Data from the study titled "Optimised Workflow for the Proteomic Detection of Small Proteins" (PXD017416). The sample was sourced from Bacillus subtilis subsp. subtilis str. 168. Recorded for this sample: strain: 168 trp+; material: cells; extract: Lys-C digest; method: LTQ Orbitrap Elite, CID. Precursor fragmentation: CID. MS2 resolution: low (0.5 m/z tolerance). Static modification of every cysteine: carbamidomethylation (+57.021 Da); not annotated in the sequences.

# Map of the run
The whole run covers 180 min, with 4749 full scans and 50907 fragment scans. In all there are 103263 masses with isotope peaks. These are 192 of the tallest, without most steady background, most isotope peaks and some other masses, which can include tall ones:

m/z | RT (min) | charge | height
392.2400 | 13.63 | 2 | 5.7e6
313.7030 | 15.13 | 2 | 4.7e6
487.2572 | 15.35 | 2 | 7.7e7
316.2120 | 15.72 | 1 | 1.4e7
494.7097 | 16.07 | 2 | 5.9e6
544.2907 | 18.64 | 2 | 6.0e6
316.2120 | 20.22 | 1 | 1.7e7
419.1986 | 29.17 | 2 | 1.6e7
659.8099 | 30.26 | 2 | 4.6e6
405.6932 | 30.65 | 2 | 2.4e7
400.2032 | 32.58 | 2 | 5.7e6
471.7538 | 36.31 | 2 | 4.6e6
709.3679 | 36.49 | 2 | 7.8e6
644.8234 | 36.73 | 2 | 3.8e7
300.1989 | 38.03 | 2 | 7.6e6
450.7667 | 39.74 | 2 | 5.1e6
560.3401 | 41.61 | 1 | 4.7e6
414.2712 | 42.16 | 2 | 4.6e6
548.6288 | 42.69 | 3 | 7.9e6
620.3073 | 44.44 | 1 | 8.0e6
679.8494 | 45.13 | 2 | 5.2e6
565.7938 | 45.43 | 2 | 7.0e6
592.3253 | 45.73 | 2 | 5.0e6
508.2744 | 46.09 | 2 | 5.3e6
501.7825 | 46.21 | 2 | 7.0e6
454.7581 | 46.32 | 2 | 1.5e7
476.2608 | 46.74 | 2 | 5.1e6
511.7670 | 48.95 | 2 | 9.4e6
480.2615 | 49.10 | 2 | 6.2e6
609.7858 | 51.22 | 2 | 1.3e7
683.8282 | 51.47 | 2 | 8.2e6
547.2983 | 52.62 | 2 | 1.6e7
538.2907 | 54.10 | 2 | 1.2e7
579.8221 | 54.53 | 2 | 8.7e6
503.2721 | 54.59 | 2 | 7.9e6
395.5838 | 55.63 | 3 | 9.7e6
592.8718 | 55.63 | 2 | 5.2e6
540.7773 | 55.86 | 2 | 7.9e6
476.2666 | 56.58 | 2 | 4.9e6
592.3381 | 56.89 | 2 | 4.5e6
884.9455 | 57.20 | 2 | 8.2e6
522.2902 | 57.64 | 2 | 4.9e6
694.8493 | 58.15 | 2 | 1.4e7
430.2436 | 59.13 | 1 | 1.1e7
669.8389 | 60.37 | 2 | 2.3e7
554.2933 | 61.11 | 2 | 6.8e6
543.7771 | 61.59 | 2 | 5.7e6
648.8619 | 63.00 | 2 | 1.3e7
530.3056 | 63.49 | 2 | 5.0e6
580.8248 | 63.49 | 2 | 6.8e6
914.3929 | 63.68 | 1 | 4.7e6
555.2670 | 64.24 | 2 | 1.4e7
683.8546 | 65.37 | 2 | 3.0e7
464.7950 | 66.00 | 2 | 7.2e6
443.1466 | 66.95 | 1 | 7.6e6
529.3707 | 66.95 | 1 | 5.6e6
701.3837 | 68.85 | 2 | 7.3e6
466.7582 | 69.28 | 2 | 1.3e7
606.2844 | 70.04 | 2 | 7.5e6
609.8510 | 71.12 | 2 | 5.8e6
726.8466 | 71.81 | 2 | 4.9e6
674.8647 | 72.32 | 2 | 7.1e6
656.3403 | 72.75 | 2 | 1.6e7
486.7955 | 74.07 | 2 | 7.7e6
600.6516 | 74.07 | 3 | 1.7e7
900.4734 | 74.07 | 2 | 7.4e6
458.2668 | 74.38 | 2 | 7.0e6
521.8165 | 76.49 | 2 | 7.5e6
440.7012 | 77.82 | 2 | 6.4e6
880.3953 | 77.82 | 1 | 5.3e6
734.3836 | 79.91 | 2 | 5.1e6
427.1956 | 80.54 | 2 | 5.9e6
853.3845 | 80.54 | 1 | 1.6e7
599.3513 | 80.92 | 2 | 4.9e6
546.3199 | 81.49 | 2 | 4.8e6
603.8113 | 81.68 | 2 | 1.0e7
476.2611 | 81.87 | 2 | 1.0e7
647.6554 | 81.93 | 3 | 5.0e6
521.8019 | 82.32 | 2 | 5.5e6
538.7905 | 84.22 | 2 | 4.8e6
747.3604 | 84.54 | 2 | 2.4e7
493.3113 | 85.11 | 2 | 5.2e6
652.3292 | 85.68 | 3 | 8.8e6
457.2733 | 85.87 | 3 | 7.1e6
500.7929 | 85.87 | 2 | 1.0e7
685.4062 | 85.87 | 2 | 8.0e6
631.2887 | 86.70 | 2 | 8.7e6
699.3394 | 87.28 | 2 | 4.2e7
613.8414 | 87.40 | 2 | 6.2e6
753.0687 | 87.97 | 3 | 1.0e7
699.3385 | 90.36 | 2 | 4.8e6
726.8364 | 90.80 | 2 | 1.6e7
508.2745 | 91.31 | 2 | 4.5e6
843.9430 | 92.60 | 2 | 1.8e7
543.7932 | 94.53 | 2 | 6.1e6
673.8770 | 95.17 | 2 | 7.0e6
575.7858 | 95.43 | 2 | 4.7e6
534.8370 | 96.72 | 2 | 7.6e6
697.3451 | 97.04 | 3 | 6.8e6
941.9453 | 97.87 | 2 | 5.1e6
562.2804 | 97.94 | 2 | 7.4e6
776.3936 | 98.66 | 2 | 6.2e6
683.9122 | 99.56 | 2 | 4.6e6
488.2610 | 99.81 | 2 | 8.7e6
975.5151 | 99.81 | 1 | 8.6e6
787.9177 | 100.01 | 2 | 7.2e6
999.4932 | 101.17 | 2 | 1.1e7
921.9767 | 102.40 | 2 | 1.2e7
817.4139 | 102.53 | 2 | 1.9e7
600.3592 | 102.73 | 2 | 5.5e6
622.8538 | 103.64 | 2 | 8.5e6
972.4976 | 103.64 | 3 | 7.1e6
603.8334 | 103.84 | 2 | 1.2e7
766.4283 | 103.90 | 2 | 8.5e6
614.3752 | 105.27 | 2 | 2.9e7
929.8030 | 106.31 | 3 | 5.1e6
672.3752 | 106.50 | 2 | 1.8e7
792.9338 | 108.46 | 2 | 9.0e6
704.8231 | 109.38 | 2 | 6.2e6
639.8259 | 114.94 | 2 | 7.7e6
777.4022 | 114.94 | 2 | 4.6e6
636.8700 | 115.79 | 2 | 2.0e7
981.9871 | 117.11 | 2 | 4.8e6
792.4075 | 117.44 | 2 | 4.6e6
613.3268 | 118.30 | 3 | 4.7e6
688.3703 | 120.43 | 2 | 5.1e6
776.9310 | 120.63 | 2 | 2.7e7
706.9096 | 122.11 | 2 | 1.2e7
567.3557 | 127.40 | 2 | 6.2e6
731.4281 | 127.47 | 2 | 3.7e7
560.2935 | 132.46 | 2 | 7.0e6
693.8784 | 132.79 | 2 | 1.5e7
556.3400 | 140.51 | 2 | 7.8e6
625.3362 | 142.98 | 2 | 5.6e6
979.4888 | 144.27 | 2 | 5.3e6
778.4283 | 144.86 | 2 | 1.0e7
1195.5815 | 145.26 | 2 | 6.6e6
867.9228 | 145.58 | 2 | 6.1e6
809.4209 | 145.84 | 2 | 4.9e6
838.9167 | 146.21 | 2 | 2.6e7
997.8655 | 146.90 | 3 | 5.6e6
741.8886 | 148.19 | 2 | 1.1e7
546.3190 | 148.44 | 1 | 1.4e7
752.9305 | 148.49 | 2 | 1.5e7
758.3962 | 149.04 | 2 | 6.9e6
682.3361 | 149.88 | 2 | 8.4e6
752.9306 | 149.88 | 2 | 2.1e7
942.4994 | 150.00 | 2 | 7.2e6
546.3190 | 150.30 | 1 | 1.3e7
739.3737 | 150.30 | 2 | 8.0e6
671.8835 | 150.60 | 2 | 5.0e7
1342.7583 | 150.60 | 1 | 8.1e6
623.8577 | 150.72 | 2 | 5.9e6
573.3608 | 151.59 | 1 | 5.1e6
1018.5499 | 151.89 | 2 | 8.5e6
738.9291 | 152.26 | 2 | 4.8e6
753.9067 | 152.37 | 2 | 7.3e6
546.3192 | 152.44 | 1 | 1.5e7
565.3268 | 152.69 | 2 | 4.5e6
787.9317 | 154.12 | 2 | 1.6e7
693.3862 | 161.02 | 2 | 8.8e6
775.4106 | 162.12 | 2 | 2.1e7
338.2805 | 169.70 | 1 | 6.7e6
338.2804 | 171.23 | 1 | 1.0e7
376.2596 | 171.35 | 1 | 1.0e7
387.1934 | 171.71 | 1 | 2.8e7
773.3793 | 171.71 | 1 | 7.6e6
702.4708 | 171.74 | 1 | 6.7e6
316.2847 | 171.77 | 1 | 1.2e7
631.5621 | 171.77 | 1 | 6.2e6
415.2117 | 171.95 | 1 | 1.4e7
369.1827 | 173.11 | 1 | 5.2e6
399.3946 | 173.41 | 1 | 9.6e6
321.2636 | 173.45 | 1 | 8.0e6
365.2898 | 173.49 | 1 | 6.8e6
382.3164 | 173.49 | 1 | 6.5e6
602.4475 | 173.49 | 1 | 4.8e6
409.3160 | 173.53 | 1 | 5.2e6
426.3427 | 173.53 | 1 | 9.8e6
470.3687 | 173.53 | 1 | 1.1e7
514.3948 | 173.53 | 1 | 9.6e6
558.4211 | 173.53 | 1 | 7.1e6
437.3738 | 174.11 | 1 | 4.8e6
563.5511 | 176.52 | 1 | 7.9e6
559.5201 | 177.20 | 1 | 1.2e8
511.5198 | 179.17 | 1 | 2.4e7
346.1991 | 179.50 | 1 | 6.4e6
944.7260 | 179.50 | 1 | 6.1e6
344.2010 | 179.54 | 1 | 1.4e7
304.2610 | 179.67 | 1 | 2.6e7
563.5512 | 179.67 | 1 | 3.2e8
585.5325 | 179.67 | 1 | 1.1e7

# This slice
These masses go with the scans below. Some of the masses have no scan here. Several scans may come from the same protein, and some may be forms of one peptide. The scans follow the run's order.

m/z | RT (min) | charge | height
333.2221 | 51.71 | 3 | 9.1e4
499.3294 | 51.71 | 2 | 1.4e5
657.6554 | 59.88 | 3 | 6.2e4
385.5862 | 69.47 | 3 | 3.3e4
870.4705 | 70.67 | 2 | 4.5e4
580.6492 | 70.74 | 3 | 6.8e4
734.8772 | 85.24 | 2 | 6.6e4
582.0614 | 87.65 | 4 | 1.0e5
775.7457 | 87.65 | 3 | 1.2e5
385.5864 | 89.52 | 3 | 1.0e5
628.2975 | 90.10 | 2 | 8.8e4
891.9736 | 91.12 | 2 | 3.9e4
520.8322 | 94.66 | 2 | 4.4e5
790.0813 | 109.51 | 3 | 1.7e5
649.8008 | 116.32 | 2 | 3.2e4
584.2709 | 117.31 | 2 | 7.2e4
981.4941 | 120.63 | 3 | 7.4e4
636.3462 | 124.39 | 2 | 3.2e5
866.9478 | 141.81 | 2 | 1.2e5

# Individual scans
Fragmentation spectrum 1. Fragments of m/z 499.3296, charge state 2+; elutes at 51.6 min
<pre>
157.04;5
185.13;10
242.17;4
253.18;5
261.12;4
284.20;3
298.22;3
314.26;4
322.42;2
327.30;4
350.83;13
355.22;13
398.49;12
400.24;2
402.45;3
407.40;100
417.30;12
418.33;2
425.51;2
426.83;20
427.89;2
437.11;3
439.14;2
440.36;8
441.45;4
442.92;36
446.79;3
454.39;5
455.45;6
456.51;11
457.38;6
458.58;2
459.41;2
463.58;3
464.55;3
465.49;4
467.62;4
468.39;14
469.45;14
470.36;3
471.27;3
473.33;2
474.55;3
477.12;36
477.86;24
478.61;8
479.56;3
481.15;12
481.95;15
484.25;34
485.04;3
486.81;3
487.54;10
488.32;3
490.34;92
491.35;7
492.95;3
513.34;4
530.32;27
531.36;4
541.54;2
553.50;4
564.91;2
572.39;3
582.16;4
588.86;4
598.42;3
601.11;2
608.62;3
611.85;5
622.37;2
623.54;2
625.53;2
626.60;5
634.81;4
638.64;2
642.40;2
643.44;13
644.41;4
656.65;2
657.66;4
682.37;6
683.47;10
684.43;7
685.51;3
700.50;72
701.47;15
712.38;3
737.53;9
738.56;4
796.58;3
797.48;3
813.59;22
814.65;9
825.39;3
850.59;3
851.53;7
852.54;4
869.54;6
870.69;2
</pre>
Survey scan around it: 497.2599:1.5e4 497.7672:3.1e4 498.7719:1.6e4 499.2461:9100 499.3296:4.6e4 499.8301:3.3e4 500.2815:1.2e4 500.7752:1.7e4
Sequence: LAIGLLRNK
Posterior probability: 99%
Protein: Ribonuclease J1 (rnjA, Q45493)
Peaks accounted for: 185.13 = b2 | 261.12 = y2 | 298.22 = b3 | 350.83 = y6^2 | 355.22 = b4 | 400.24 = y3-17 | 407.40 = y7^2 | 417.30 = y3 | 418.33 = y3+i | 440.36 = a5 | 442.92 = y8^2 | 468.39 = b5 | 490.34 = precursor-18^2 | 513.34 = y4-17 | 530.32 = y4 | 531.36 = y4+i | 643.44 = y5 | 644.41 = y5+i | 683.47 = y6-17 | 700.50 = y6 | 701.47 = y6+i | 737.53 = b7 | 738.56 = b7+i | 796.58 = y7-17 | 813.59 = y7 | 814.65 = y7+i | 851.53 = b8 | 852.54 = b8+i

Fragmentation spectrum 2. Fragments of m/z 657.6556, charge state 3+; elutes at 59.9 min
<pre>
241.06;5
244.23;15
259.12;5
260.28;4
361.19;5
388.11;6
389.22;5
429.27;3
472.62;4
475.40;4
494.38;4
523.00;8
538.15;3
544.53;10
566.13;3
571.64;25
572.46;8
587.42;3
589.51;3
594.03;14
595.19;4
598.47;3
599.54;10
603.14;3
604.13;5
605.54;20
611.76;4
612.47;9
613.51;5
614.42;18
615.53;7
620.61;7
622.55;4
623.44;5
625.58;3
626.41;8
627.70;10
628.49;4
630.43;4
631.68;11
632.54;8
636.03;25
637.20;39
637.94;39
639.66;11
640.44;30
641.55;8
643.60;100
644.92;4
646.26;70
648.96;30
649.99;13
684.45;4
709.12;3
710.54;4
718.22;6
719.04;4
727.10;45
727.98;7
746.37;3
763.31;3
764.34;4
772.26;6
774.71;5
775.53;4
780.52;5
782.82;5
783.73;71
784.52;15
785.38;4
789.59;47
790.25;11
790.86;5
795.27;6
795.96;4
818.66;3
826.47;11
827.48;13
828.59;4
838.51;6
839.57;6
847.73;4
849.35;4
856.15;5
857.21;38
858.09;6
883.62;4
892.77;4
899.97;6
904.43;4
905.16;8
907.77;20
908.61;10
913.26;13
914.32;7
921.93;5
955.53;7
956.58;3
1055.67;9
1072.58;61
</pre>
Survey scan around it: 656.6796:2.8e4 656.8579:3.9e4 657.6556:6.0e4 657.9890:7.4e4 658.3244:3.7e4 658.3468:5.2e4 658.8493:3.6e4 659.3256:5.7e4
Sequence: (+43.01)-NTFIEHNEINRMPANK
Posterior probability: 75%
Protein: Ribonuclease J1 (rnjA, Q45493), if the peptide is right
Peaks accounted for: 244.23 = y2-17 | 259.12 = b2 | 429.27 = y4 | 571.64 = b9^2 or y14^3 | 594.03 = y10^2 | 605.54 = y15^3 | 727.10 = y12^2 | 783.73 = y13^2 | 857.21 = y14^2 | 907.77 = y15^2 | 913.26 = b15^2 | 1072.58 = y9

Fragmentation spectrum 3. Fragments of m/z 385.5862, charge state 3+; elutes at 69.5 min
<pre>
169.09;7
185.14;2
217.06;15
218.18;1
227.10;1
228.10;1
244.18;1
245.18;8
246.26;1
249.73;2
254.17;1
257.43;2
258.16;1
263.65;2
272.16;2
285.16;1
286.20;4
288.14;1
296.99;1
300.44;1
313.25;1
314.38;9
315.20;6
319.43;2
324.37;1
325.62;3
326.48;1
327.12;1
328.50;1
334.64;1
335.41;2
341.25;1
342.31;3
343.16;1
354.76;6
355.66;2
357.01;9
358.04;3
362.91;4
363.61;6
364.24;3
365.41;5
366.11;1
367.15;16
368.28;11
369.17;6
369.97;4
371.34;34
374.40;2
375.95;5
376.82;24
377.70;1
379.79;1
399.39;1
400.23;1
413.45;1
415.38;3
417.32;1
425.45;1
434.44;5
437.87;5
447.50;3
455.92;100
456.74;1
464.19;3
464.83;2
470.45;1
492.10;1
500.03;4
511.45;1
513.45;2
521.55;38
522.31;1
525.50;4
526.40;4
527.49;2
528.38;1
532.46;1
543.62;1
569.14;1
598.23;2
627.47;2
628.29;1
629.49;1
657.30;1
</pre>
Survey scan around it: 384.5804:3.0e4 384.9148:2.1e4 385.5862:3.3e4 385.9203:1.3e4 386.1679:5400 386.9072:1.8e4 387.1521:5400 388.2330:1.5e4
Sequence: LMLRLIKPK(+43.01)
Posterior probability: 55%
Other candidates: LMLRLIK(+43.01)PK, probability 30%
The doubt is over which residue is modified.
Protein: Ribonuclease J1 (rnjA, Q45493)
Peaks accounted for, taking the likeliest candidate: 217.06 = a2 | 245.18 = b2 | 314.38 = b5^2 | 415.38 = y3 | 455.92 = y7^2 | 521.55 = y8^2

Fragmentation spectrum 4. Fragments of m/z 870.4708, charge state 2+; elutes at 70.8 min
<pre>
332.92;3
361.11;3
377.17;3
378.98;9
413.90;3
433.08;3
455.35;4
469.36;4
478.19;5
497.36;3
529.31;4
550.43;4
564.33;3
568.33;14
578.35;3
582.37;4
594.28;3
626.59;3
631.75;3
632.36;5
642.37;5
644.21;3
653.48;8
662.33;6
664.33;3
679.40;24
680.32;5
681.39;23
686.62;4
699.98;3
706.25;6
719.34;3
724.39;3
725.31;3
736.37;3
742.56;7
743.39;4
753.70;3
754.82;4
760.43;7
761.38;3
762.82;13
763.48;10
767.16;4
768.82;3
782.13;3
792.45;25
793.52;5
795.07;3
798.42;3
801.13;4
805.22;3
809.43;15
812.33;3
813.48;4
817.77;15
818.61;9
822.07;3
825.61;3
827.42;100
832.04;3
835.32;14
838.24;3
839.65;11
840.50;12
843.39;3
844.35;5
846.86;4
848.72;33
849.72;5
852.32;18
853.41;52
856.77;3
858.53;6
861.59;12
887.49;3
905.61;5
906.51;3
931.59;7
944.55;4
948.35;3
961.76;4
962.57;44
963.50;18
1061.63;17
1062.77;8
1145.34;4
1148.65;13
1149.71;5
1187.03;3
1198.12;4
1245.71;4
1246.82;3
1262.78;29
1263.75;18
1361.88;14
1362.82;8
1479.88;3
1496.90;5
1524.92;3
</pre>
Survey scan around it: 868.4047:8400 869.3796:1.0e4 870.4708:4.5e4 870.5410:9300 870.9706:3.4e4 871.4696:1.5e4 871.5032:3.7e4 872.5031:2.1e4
Sequence: NTYVNSVGILGSYKPK
Posterior probability: 99%
Protein: Dimodular nonribosomal peptide synthase (dhbF, P45745)
Peaks accounted for: 361.11 = b3-18 | 378.98 = b3 | 478.19 = b4 | 564.33 = a5 | 679.40 = y6 or b6 | 681.39 = y13^2 | 760.43 = b7-18 | 762.82 = y14^2 | 792.45 = y7 | 793.52 = y7+i | 835.32 = b8 | 861.59 = precursor-18^2 | 887.49 = y8-18 | 905.61 = y8 | 906.51 = y8+i | 944.55 = y9-18 | 948.35 = b9 | 962.57 = y9 | 963.50 = y9+i | 1061.63 = y10 or b10 | 1148.65 = y11 | 1149.71 = y11+i | 1245.71 = y12-17 | 1246.82 = y12-17+i | 1262.78 = y12 | 1263.75 = y12+i | 1361.88 = y13 | 1362.82 = y13+i | 1496.90 = b14 | 1524.92 = y14

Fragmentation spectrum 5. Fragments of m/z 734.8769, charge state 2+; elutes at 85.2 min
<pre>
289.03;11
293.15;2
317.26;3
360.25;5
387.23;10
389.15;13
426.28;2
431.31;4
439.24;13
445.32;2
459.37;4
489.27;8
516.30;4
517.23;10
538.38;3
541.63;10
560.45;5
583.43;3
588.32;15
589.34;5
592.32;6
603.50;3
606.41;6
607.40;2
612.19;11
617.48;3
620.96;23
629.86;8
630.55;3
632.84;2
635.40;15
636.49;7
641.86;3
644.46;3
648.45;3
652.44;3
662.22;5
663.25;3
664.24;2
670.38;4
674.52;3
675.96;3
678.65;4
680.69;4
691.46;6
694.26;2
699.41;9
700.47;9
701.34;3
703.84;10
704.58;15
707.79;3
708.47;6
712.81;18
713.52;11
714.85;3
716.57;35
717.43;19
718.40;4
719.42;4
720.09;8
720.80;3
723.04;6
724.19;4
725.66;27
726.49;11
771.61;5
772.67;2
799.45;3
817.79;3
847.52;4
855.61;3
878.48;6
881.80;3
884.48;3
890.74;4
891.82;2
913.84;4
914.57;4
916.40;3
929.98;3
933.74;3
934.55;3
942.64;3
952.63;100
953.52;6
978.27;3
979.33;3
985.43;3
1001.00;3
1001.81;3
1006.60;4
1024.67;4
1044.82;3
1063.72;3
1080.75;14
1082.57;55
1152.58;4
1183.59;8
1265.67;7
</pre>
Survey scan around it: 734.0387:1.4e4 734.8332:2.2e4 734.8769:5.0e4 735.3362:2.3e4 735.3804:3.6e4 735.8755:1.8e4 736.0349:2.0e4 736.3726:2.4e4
Sequence: DLCQPEPLAQIGK
Posterior probability: 99%
Protein: Dimodular nonribosomal peptide synthase (dhbF, P45745)
Peaks accounted for: 317.26 = y3 | 389.15 = b3 | 445.32 = y4 | 489.27 = a4 | 516.30 = y5 | 517.23 = b4 | 620.96 = y11^2 | 855.61 = y8 | 952.63 = y9 | 953.52 = b8 | 1006.60 = b9-18 | 1024.67 = b9 | 1080.75 = y10 | 1152.58 = b10 | 1265.67 = b11

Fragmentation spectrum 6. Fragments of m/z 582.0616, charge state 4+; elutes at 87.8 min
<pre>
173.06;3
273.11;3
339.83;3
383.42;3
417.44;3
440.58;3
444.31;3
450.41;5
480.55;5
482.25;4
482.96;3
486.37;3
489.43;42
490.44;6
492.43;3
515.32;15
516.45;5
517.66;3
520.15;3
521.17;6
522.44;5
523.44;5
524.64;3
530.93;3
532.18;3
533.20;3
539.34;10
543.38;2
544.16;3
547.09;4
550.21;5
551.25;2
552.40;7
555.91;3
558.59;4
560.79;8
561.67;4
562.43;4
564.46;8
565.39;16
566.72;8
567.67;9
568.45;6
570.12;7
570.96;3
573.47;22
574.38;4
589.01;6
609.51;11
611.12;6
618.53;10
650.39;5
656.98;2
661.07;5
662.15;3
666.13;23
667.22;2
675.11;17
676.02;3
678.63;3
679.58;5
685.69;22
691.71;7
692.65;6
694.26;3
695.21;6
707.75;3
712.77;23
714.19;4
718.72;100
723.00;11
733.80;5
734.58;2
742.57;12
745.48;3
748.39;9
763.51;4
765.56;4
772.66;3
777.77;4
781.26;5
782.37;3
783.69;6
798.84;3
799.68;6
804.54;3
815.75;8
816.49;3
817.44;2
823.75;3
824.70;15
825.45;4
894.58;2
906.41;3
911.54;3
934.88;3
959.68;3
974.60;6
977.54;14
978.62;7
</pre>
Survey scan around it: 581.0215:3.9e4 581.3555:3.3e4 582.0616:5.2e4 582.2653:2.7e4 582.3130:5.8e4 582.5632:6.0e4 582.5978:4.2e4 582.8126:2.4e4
Sequence: TAVSFFRTTHSIPDSYGIVVK
Posterior probability: 99%
Protein: Ribonuclease J1 (rnjA, Q45493)
Peaks accounted for: 489.43 = y9^2 | 515.32 = y5 | 516.45 = y5+i | 609.51 = b11-18^2 | 618.53 = b11^2 | 666.13 = b12-18^2 | 675.11 = b12^2 | 685.69 = y18^3 | 718.72 = y19^3 | 748.39 = y7-17 | 824.70 = b15^2 | 977.54 = y9 | 978.62 = y9+i

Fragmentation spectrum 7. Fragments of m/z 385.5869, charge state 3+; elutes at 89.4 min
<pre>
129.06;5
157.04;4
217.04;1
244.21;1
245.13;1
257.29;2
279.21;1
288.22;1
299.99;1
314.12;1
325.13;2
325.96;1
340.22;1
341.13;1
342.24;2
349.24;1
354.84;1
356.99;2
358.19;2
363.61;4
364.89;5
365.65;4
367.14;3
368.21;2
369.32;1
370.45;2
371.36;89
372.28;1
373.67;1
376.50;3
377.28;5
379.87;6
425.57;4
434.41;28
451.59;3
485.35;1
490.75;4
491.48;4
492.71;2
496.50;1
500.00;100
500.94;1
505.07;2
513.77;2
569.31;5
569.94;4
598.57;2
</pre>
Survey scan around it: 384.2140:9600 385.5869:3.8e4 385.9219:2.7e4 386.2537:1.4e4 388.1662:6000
Sequence: (+43.01)-LMLRLIKPK
Posterior probability: 85%
Protein: Ribonuclease J1 (rnjA, Q45493)
Peaks accounted for: 157.04 = b1 | 434.41 = y7^2 | 500.00 = y8^2 | 505.07 = b8^2

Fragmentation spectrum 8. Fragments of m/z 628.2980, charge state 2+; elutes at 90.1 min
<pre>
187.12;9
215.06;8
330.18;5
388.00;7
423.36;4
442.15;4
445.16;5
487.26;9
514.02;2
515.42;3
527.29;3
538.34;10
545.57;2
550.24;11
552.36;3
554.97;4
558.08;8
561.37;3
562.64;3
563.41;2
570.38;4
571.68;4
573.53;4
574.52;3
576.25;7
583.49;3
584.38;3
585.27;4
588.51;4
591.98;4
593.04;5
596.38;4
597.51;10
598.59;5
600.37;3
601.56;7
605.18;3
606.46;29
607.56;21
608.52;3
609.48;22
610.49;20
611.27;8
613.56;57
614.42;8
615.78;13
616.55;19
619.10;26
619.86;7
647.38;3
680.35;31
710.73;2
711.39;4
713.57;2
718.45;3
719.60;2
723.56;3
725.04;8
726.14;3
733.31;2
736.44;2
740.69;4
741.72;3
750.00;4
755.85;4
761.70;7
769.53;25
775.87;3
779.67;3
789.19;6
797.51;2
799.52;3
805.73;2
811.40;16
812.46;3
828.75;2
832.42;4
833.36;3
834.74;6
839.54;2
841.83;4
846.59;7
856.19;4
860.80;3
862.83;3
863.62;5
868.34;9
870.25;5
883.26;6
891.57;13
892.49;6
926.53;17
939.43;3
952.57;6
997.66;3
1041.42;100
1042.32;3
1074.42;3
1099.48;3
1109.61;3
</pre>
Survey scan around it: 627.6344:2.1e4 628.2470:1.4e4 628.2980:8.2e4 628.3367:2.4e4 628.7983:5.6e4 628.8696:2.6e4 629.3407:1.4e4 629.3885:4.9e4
Sequence: TLDDMAADYIK
Posterior probability: 99%
Protein: Dimodular nonribosomal peptide synthase (dhbF, P45745)
Peaks accounted for: 187.12 = a2 | 215.06 = b2 | 330.18 = b3 | 423.36 = y3 | 445.16 = b4 | 538.34 = y4 | 576.25 = b5 | 609.48 = y5 | 619.10 = precursor-18^2 | 647.38 = b6 | 680.35 = y6 | 718.45 = b7 | 811.40 = y7 | 812.46 = y7+i | 926.53 = y8 | 1041.42 = y9 | 1042.32 = y9+i | 1109.61 = b10

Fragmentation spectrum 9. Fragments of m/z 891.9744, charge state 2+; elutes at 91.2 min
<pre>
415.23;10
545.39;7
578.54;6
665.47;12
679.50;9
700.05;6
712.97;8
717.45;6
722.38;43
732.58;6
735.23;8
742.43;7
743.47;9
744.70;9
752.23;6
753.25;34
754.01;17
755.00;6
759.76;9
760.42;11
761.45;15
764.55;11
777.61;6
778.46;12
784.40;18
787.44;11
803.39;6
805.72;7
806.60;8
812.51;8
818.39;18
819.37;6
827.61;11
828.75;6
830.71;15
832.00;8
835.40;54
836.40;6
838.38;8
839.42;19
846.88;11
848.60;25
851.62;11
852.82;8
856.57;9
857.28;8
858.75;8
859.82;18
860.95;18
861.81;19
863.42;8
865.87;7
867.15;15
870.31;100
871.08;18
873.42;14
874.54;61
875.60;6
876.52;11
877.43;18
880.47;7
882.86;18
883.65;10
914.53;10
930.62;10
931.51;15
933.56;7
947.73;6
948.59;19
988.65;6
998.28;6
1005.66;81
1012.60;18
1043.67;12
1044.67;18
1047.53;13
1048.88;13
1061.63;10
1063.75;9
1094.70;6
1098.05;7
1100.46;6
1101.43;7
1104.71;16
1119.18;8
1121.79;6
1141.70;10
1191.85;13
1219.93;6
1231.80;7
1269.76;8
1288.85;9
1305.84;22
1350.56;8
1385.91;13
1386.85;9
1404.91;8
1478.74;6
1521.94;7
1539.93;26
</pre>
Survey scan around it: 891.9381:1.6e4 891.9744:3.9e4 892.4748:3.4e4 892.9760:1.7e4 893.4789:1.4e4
Compared with scan 4, this peptide measures about 43.01 Da heavier. Shifted by that mass: that scan's b14 to 1539.93, y9 to 1005.66, y11 to 1191.85, y12 to 1305.84, y13 to 1404.91.
Sequence: NTYVNSVGILGSYK(+43.01)PK
Posterior probability: 85%
Protein: Dimodular nonribosomal peptide synthase (dhbF, P45745)
Peaks accounted for: 415.23 = y3 | 578.54 = y4 | 665.47 = y5 | 679.50 = b6 | 722.38 = y6 | 760.42 = b7-18 | 761.45 = b7-17 | 778.46 = b7 | 818.39 = b8-17 or y7-17 | 835.40 = y7 or b8 | 930.62 = b9-18 or y8-18 | 931.51 = b9-17 or y8-17 | 948.59 = y8 or b9 | 988.65 = y9-17 | 1005.66 = y9 | 1043.67 = b10-18 | 1044.67 = b10-17 | 1061.63 = b10 | 1104.71 = y10 | 1191.85 = y11 | 1305.84 = y12 | 1404.91 = y13 | 1521.94 = b14-18 | 1539.93 = b14

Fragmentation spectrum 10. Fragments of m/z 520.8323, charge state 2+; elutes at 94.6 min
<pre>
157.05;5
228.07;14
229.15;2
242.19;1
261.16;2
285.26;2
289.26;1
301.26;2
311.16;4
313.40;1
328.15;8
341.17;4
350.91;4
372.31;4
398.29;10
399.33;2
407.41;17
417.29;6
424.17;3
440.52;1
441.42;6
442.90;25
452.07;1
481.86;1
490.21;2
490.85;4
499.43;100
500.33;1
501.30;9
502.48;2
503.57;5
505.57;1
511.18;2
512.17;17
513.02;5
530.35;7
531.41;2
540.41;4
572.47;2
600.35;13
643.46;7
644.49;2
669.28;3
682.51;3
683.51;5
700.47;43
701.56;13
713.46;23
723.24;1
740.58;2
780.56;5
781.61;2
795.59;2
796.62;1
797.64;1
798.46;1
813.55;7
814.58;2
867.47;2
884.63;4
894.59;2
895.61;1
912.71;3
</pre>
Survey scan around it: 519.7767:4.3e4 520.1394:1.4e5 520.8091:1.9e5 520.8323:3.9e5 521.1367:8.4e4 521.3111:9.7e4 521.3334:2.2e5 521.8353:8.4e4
Relative to scan 1, the neutral mass is about 43.01 Da heavier. The peaks in common include that scan's y3, y4, y5, y6, y6^2, y7, y7^2 and y8^2. Shifted by that mass: scan 1's b2 to 228.07, b3 to 341.17, b4 to 398.29, b7 to 780.56, b8 to 894.59.
Sequence: (+43.01)-LAIGLLRNK
Posterior probability: 85%
Protein: Ribonuclease J1 (rnjA, Q45493)
Peaks accounted for: 157.05 = b1 | 228.07 = b2 | 341.17 = b3 | 350.91 = y6^2 | 398.29 = b4 | 407.41 = y7^2 | 417.29 = y3 | 442.90 = y8^2 | 512.17 = precursor-18^2 | 530.35 = y4 | 531.41 = y4+i | 643.46 = y5 | 644.49 = y5+i | 682.51 = y6-18 | 683.51 = y6-17 | 700.47 = y6 | 701.56 = y6+i | 780.56 = b7 | 781.61 = b7+i | 795.59 = y7-18 | 813.55 = y7 | 814.58 = y7+i | 884.63 = y8 | 894.59 = b8 | 895.61 = b8+i

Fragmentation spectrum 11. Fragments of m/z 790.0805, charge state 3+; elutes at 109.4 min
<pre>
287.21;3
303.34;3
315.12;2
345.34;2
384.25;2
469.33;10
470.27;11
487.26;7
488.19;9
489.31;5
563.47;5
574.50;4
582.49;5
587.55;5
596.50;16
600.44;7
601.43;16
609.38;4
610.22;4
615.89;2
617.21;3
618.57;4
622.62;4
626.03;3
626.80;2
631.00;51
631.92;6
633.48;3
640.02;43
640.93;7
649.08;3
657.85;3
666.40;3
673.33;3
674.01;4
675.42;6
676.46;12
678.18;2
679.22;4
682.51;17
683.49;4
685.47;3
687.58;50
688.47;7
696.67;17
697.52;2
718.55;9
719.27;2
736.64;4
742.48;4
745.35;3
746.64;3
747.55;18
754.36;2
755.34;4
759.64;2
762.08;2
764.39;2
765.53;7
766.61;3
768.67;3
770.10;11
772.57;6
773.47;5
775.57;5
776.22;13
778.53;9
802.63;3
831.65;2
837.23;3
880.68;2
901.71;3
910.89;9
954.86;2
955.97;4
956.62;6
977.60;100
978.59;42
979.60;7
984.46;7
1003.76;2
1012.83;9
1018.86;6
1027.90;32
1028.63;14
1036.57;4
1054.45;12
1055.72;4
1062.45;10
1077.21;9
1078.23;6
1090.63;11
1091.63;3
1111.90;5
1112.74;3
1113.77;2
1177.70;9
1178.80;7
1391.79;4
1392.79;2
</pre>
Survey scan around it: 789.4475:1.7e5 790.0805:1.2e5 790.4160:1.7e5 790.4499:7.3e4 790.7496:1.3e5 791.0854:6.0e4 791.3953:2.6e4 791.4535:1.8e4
Against scan 6, this peptide measures about 43.00 Da heavier. Shared peaks include scan 6's y9 and y19^3. Shifted by that mass, divided by the ion's charge: scan 6's b11^2 to 640.02, b12^2 to 696.67.
Sequence: (+43.01)-TAVSFFRTTHSIPDSYGIVVK
Posterior probability: 85%
Protein: Ribonuclease J1 (rnjA, Q45493)
Peaks accounted for: 287.21 = a3 | 315.12 = b3 | 345.34 = y3 | 384.25 = b4-18 | 596.50 = b10^2 | 631.00 = b11-18^2 | 640.02 = b11^2 | 657.85 = y12^2 | 687.58 = b12-18^2 | 696.67 = b12^2 | 718.55 = y19^3 | 747.55 = y7-18 | 765.53 = y7 | 766.61 = y7+i | 910.89 = y16^2 | 977.60 = y9 | 978.59 = y9+i | 1012.83 = b18^2 | 1027.90 = y18^2 | 1036.57 = b9-18 | 1054.45 = b9 | 1062.45 = b19^2 | 1077.21 = y19^2 | 1090.63 = y10 | 1091.63 = y10+i | 1177.70 = y11 | 1178.80 = y11+i | 1391.79 = b12 | 1392.79 = b12+i

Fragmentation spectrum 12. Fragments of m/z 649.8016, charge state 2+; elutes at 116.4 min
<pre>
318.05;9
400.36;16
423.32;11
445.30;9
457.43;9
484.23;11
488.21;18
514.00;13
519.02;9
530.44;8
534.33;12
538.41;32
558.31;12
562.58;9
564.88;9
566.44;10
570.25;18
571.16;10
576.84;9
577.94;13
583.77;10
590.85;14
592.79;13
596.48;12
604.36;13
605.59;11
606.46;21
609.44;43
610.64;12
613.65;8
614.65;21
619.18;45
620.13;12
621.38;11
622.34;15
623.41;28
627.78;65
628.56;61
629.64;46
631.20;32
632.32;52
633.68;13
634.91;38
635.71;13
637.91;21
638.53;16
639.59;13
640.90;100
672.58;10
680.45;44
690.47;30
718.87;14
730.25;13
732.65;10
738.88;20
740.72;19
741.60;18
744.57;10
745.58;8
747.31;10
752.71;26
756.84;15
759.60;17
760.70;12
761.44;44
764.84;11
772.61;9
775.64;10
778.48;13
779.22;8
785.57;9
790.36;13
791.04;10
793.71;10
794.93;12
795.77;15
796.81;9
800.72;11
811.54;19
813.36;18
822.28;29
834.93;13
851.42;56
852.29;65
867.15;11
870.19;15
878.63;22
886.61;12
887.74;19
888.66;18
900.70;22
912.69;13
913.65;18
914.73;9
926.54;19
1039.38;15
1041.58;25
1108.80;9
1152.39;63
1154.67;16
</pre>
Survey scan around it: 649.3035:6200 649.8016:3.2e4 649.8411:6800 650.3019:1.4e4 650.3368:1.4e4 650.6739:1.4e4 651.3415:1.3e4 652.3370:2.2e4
Compared with scan 8, this peptide measures about 43.01 Da heavier. Shared peaks include scan 8's y3, y4, y5, y6, y7, y8 and y9. Shifted by that mass: that scan's b4 to 488.21, b6 to 690.47, b7 to 761.44.
Sequence: (+43.01)-TLDDMAADYIK
Posterior probability: 90%
Protein: Dimodular nonribosomal peptide synthase (dhbF, P45745)
Peaks accounted for: 423.32 = y3 | 488.21 = b4 | 538.41 = y4 | 609.44 = y5 | 610.64 = y5+i | 640.90 = precursor-18^2 | 680.45 = y6 | 690.47 = b6 | 761.44 = b7 | 811.54 = y7 | 926.54 = y8 | 1041.58 = y9 | 1154.67 = y10

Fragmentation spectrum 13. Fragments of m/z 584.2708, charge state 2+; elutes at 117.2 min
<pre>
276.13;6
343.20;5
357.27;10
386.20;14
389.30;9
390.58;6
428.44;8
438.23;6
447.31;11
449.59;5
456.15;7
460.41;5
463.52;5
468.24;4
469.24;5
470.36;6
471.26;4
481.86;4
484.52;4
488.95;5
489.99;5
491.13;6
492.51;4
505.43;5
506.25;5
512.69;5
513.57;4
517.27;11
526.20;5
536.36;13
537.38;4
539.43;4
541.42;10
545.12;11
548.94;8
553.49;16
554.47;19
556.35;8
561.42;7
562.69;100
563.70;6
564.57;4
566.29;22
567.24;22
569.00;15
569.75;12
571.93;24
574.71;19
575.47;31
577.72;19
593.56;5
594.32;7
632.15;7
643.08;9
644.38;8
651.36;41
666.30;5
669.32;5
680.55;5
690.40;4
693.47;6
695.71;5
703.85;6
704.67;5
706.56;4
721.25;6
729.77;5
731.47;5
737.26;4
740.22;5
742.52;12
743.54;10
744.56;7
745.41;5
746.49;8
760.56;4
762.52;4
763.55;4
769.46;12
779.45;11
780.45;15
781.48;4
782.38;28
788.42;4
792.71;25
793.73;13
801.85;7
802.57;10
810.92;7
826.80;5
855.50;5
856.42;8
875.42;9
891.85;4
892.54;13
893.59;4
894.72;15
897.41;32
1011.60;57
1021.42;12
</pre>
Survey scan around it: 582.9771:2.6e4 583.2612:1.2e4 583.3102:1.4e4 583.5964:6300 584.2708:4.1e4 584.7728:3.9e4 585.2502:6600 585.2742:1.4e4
Sequence: (+43.01)-LNDMDFIEK
Posterior probability: 90%
Protein: S-adenosylmethionine decarboxylase proenzyme (speH, O34426)
Peaks accounted for: 276.13 = y2 | 386.20 = b3 | 389.30 = y3 | 517.27 = b4 | 536.36 = y4 | 537.38 = y4+i | 575.47 = precursor-18^2 | 651.36 = y5 | 779.45 = b6 | 782.38 = y6 | 875.42 = b7-17 | 892.54 = b7 | 893.59 = b7+i | 897.41 = y7 | 1011.60 = y8 | 1021.42 = b8

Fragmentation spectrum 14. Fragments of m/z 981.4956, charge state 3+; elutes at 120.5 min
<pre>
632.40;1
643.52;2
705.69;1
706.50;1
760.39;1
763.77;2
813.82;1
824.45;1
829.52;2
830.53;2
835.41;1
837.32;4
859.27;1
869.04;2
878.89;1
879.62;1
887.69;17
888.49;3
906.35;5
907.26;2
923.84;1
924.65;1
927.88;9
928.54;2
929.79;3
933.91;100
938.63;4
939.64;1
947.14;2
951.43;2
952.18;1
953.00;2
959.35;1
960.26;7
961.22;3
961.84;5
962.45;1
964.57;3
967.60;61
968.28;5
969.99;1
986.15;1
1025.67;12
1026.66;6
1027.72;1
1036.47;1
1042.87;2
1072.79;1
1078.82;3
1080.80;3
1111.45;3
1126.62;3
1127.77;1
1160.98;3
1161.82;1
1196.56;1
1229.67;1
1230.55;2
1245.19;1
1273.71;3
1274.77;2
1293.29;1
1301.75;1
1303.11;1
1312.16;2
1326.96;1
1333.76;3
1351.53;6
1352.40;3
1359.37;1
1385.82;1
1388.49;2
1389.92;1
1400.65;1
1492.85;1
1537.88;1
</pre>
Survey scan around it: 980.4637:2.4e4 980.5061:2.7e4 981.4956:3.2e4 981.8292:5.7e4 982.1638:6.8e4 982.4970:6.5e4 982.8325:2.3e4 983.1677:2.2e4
Sequence: (+43.01)-TPPGNIVHTGDFKFDFTPVGEPANLTK
Posterior probability: 35%
Protein: Ribonuclease J1 (rnjA, Q45493), if the peptide is right
Peaks accounted for: 643.52 = y6 | 829.52 = y8 | 927.88 = y26-18^3 or y26-17^3 | 933.91 = y26^3 | 1025.67 = y10 | 1026.66 = y10+i | 1126.62 = y11 | 1127.77 = y11+i | 1273.71 = y12 | 1274.77 = y12+i | 1351.53 = y25^2

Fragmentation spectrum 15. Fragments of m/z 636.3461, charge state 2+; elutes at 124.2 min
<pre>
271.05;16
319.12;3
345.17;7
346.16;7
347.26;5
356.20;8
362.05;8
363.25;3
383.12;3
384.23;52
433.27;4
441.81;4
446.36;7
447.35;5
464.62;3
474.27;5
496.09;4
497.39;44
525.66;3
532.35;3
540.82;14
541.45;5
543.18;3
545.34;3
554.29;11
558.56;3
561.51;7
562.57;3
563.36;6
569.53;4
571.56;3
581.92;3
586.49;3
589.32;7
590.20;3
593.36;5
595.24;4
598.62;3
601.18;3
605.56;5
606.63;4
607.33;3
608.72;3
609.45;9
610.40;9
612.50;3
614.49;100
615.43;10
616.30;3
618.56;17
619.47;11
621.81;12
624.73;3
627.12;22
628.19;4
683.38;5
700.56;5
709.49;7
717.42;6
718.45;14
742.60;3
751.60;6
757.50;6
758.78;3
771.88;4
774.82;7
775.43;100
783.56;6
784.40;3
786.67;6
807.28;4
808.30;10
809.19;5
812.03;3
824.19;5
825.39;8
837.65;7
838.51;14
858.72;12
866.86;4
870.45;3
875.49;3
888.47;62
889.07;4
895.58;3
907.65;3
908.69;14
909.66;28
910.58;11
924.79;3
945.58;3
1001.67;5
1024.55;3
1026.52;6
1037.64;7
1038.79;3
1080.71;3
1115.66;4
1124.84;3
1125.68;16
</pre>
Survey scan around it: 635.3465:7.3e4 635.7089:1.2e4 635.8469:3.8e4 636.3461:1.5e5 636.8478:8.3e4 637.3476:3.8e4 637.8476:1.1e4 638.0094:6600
Sequence: (+43.01)-LNIIGEDDIVK
Posterior probability: 90%
Protein: Ribonuclease J1 (rnjA, Q45493)
Peaks accounted for: 271.05 = b2 | 356.20 = a3 | 384.23 = b3 | 474.27 = y4 | 497.39 = b4 | 554.29 = b5 | 589.32 = y5 | 590.20 = y5+i | 627.12 = precursor-18^2 | 683.38 = b6 | 718.45 = y6 | 775.43 = y7 | 870.45 = y8-18 | 888.47 = y8 | 1001.67 = y9 | 1026.52 = b9 | 1115.66 = y10 | 1125.68 = b10

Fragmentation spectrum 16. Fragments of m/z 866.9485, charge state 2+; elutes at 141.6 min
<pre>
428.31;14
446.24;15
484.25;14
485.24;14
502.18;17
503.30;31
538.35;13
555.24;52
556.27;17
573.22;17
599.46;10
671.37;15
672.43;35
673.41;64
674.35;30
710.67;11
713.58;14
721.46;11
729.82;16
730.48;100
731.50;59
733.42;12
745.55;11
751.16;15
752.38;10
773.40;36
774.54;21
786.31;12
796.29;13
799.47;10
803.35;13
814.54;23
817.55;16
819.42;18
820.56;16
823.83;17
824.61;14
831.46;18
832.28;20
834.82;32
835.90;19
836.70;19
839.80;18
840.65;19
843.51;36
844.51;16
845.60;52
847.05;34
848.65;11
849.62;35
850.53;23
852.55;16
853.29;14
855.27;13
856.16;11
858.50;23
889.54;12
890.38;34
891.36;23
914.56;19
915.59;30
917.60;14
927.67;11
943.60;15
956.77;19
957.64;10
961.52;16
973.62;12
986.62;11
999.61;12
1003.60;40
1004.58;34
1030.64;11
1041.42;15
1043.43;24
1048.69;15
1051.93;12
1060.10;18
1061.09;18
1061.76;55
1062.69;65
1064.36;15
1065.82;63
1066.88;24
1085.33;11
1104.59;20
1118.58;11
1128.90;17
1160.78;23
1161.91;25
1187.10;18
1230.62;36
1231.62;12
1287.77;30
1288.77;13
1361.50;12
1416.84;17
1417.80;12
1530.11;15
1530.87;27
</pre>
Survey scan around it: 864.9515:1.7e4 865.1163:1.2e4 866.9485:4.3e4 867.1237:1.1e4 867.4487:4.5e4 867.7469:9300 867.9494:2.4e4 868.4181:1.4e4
Sequence: (+43.01)-NDQTAVFALGGLGEIGK
Posterior probability: 85%
Protein: Ribonuclease J1 (rnjA, Q45493)
Peaks accounted for: 428.31 = y4-18 | 446.24 = y4 | 484.25 = b4-18 | 502.18 = b4 | 503.30 = y5 | 555.24 = b5-18 | 573.22 = b5 | 672.43 = b6 | 673.41 = y7 | 674.35 = y7+i | 730.48 = y8 | 731.50 = y8+i | 819.42 = b7 | 843.51 = y9 | 844.51 = y9+i | 890.38 = b8 | 891.36 = b8+i | 914.56 = y10 | 1003.60 = b9 | 1061.76 = y11 | 1160.78 = y12 | 1230.62 = b12 | 1287.77 = b13 | 1288.77 = b13+i | 1416.84 = b14 | 1417.80 = b14+i

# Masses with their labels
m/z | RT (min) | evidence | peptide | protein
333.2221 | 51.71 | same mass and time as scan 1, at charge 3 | LAIGLLRNK | rnjA
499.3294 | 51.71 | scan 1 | LAIGLLRNK | rnjA
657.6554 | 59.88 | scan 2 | (+43.01)-NTFIEHNEINRMPANK (uncertain) | rnjA, if the peptide is right
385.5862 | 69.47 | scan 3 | LMLRLIKPK(+43.01) (site uncertain) | rnjA
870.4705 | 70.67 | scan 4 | NTYVNSVGILGSYKPK | dhbF
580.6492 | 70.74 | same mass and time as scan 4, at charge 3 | NTYVNSVGILGSYKPK | dhbF
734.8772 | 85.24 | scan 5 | DLCQPEPLAQIGK | dhbF
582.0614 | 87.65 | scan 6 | TAVSFFRTTHSIPDSYGIVVK | rnjA
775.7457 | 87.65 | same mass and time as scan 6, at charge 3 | TAVSFFRTTHSIPDSYGIVVK | rnjA
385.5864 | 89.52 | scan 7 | (+43.01)-LMLRLIKPK | rnjA
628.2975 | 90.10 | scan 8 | TLDDMAADYIK | dhbF
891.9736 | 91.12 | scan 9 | NTYVNSVGILGSYK(+43.01)PK | dhbF
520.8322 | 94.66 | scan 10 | (+43.01)-LAIGLLRNK | rnjA
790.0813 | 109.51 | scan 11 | (+43.01)-TAVSFFRTTHSIPDSYGIVVK | rnjA
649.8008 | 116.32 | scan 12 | (+43.01)-TLDDMAADYIK | dhbF
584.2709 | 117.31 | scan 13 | (+43.01)-LNDMDFIEK | speH
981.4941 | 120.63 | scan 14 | (+43.01)-TPPGNIVHTGDFKFDFTPVGEPANLTK (only a guess) | rnjA, if the peptide is right
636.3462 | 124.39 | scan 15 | (+43.01)-LNIIGEDDIVK | rnjA
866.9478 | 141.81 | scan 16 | (+43.01)-NDQTAVFALGGLGEIGK | rnjA

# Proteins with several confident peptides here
- Scans 1, 3, 6, 7, 10, 11, 15 and 16: 5 peptides of Ribonuclease J1 (rnjA, Q45493). These scans cover residues 6-22, 99-107, 119-129, 133-153 and 376-384 of its 555 residues. Scans 2 and 14 may belong here too.
- Scans 4, 5, 8, 9 and 12: 3 peptides of Dimodular nonribosomal peptide synthase (dhbF, P45745). These scans cover residues 2174-2184, 2295-2310 and 2355-2367 of its 2378 residues.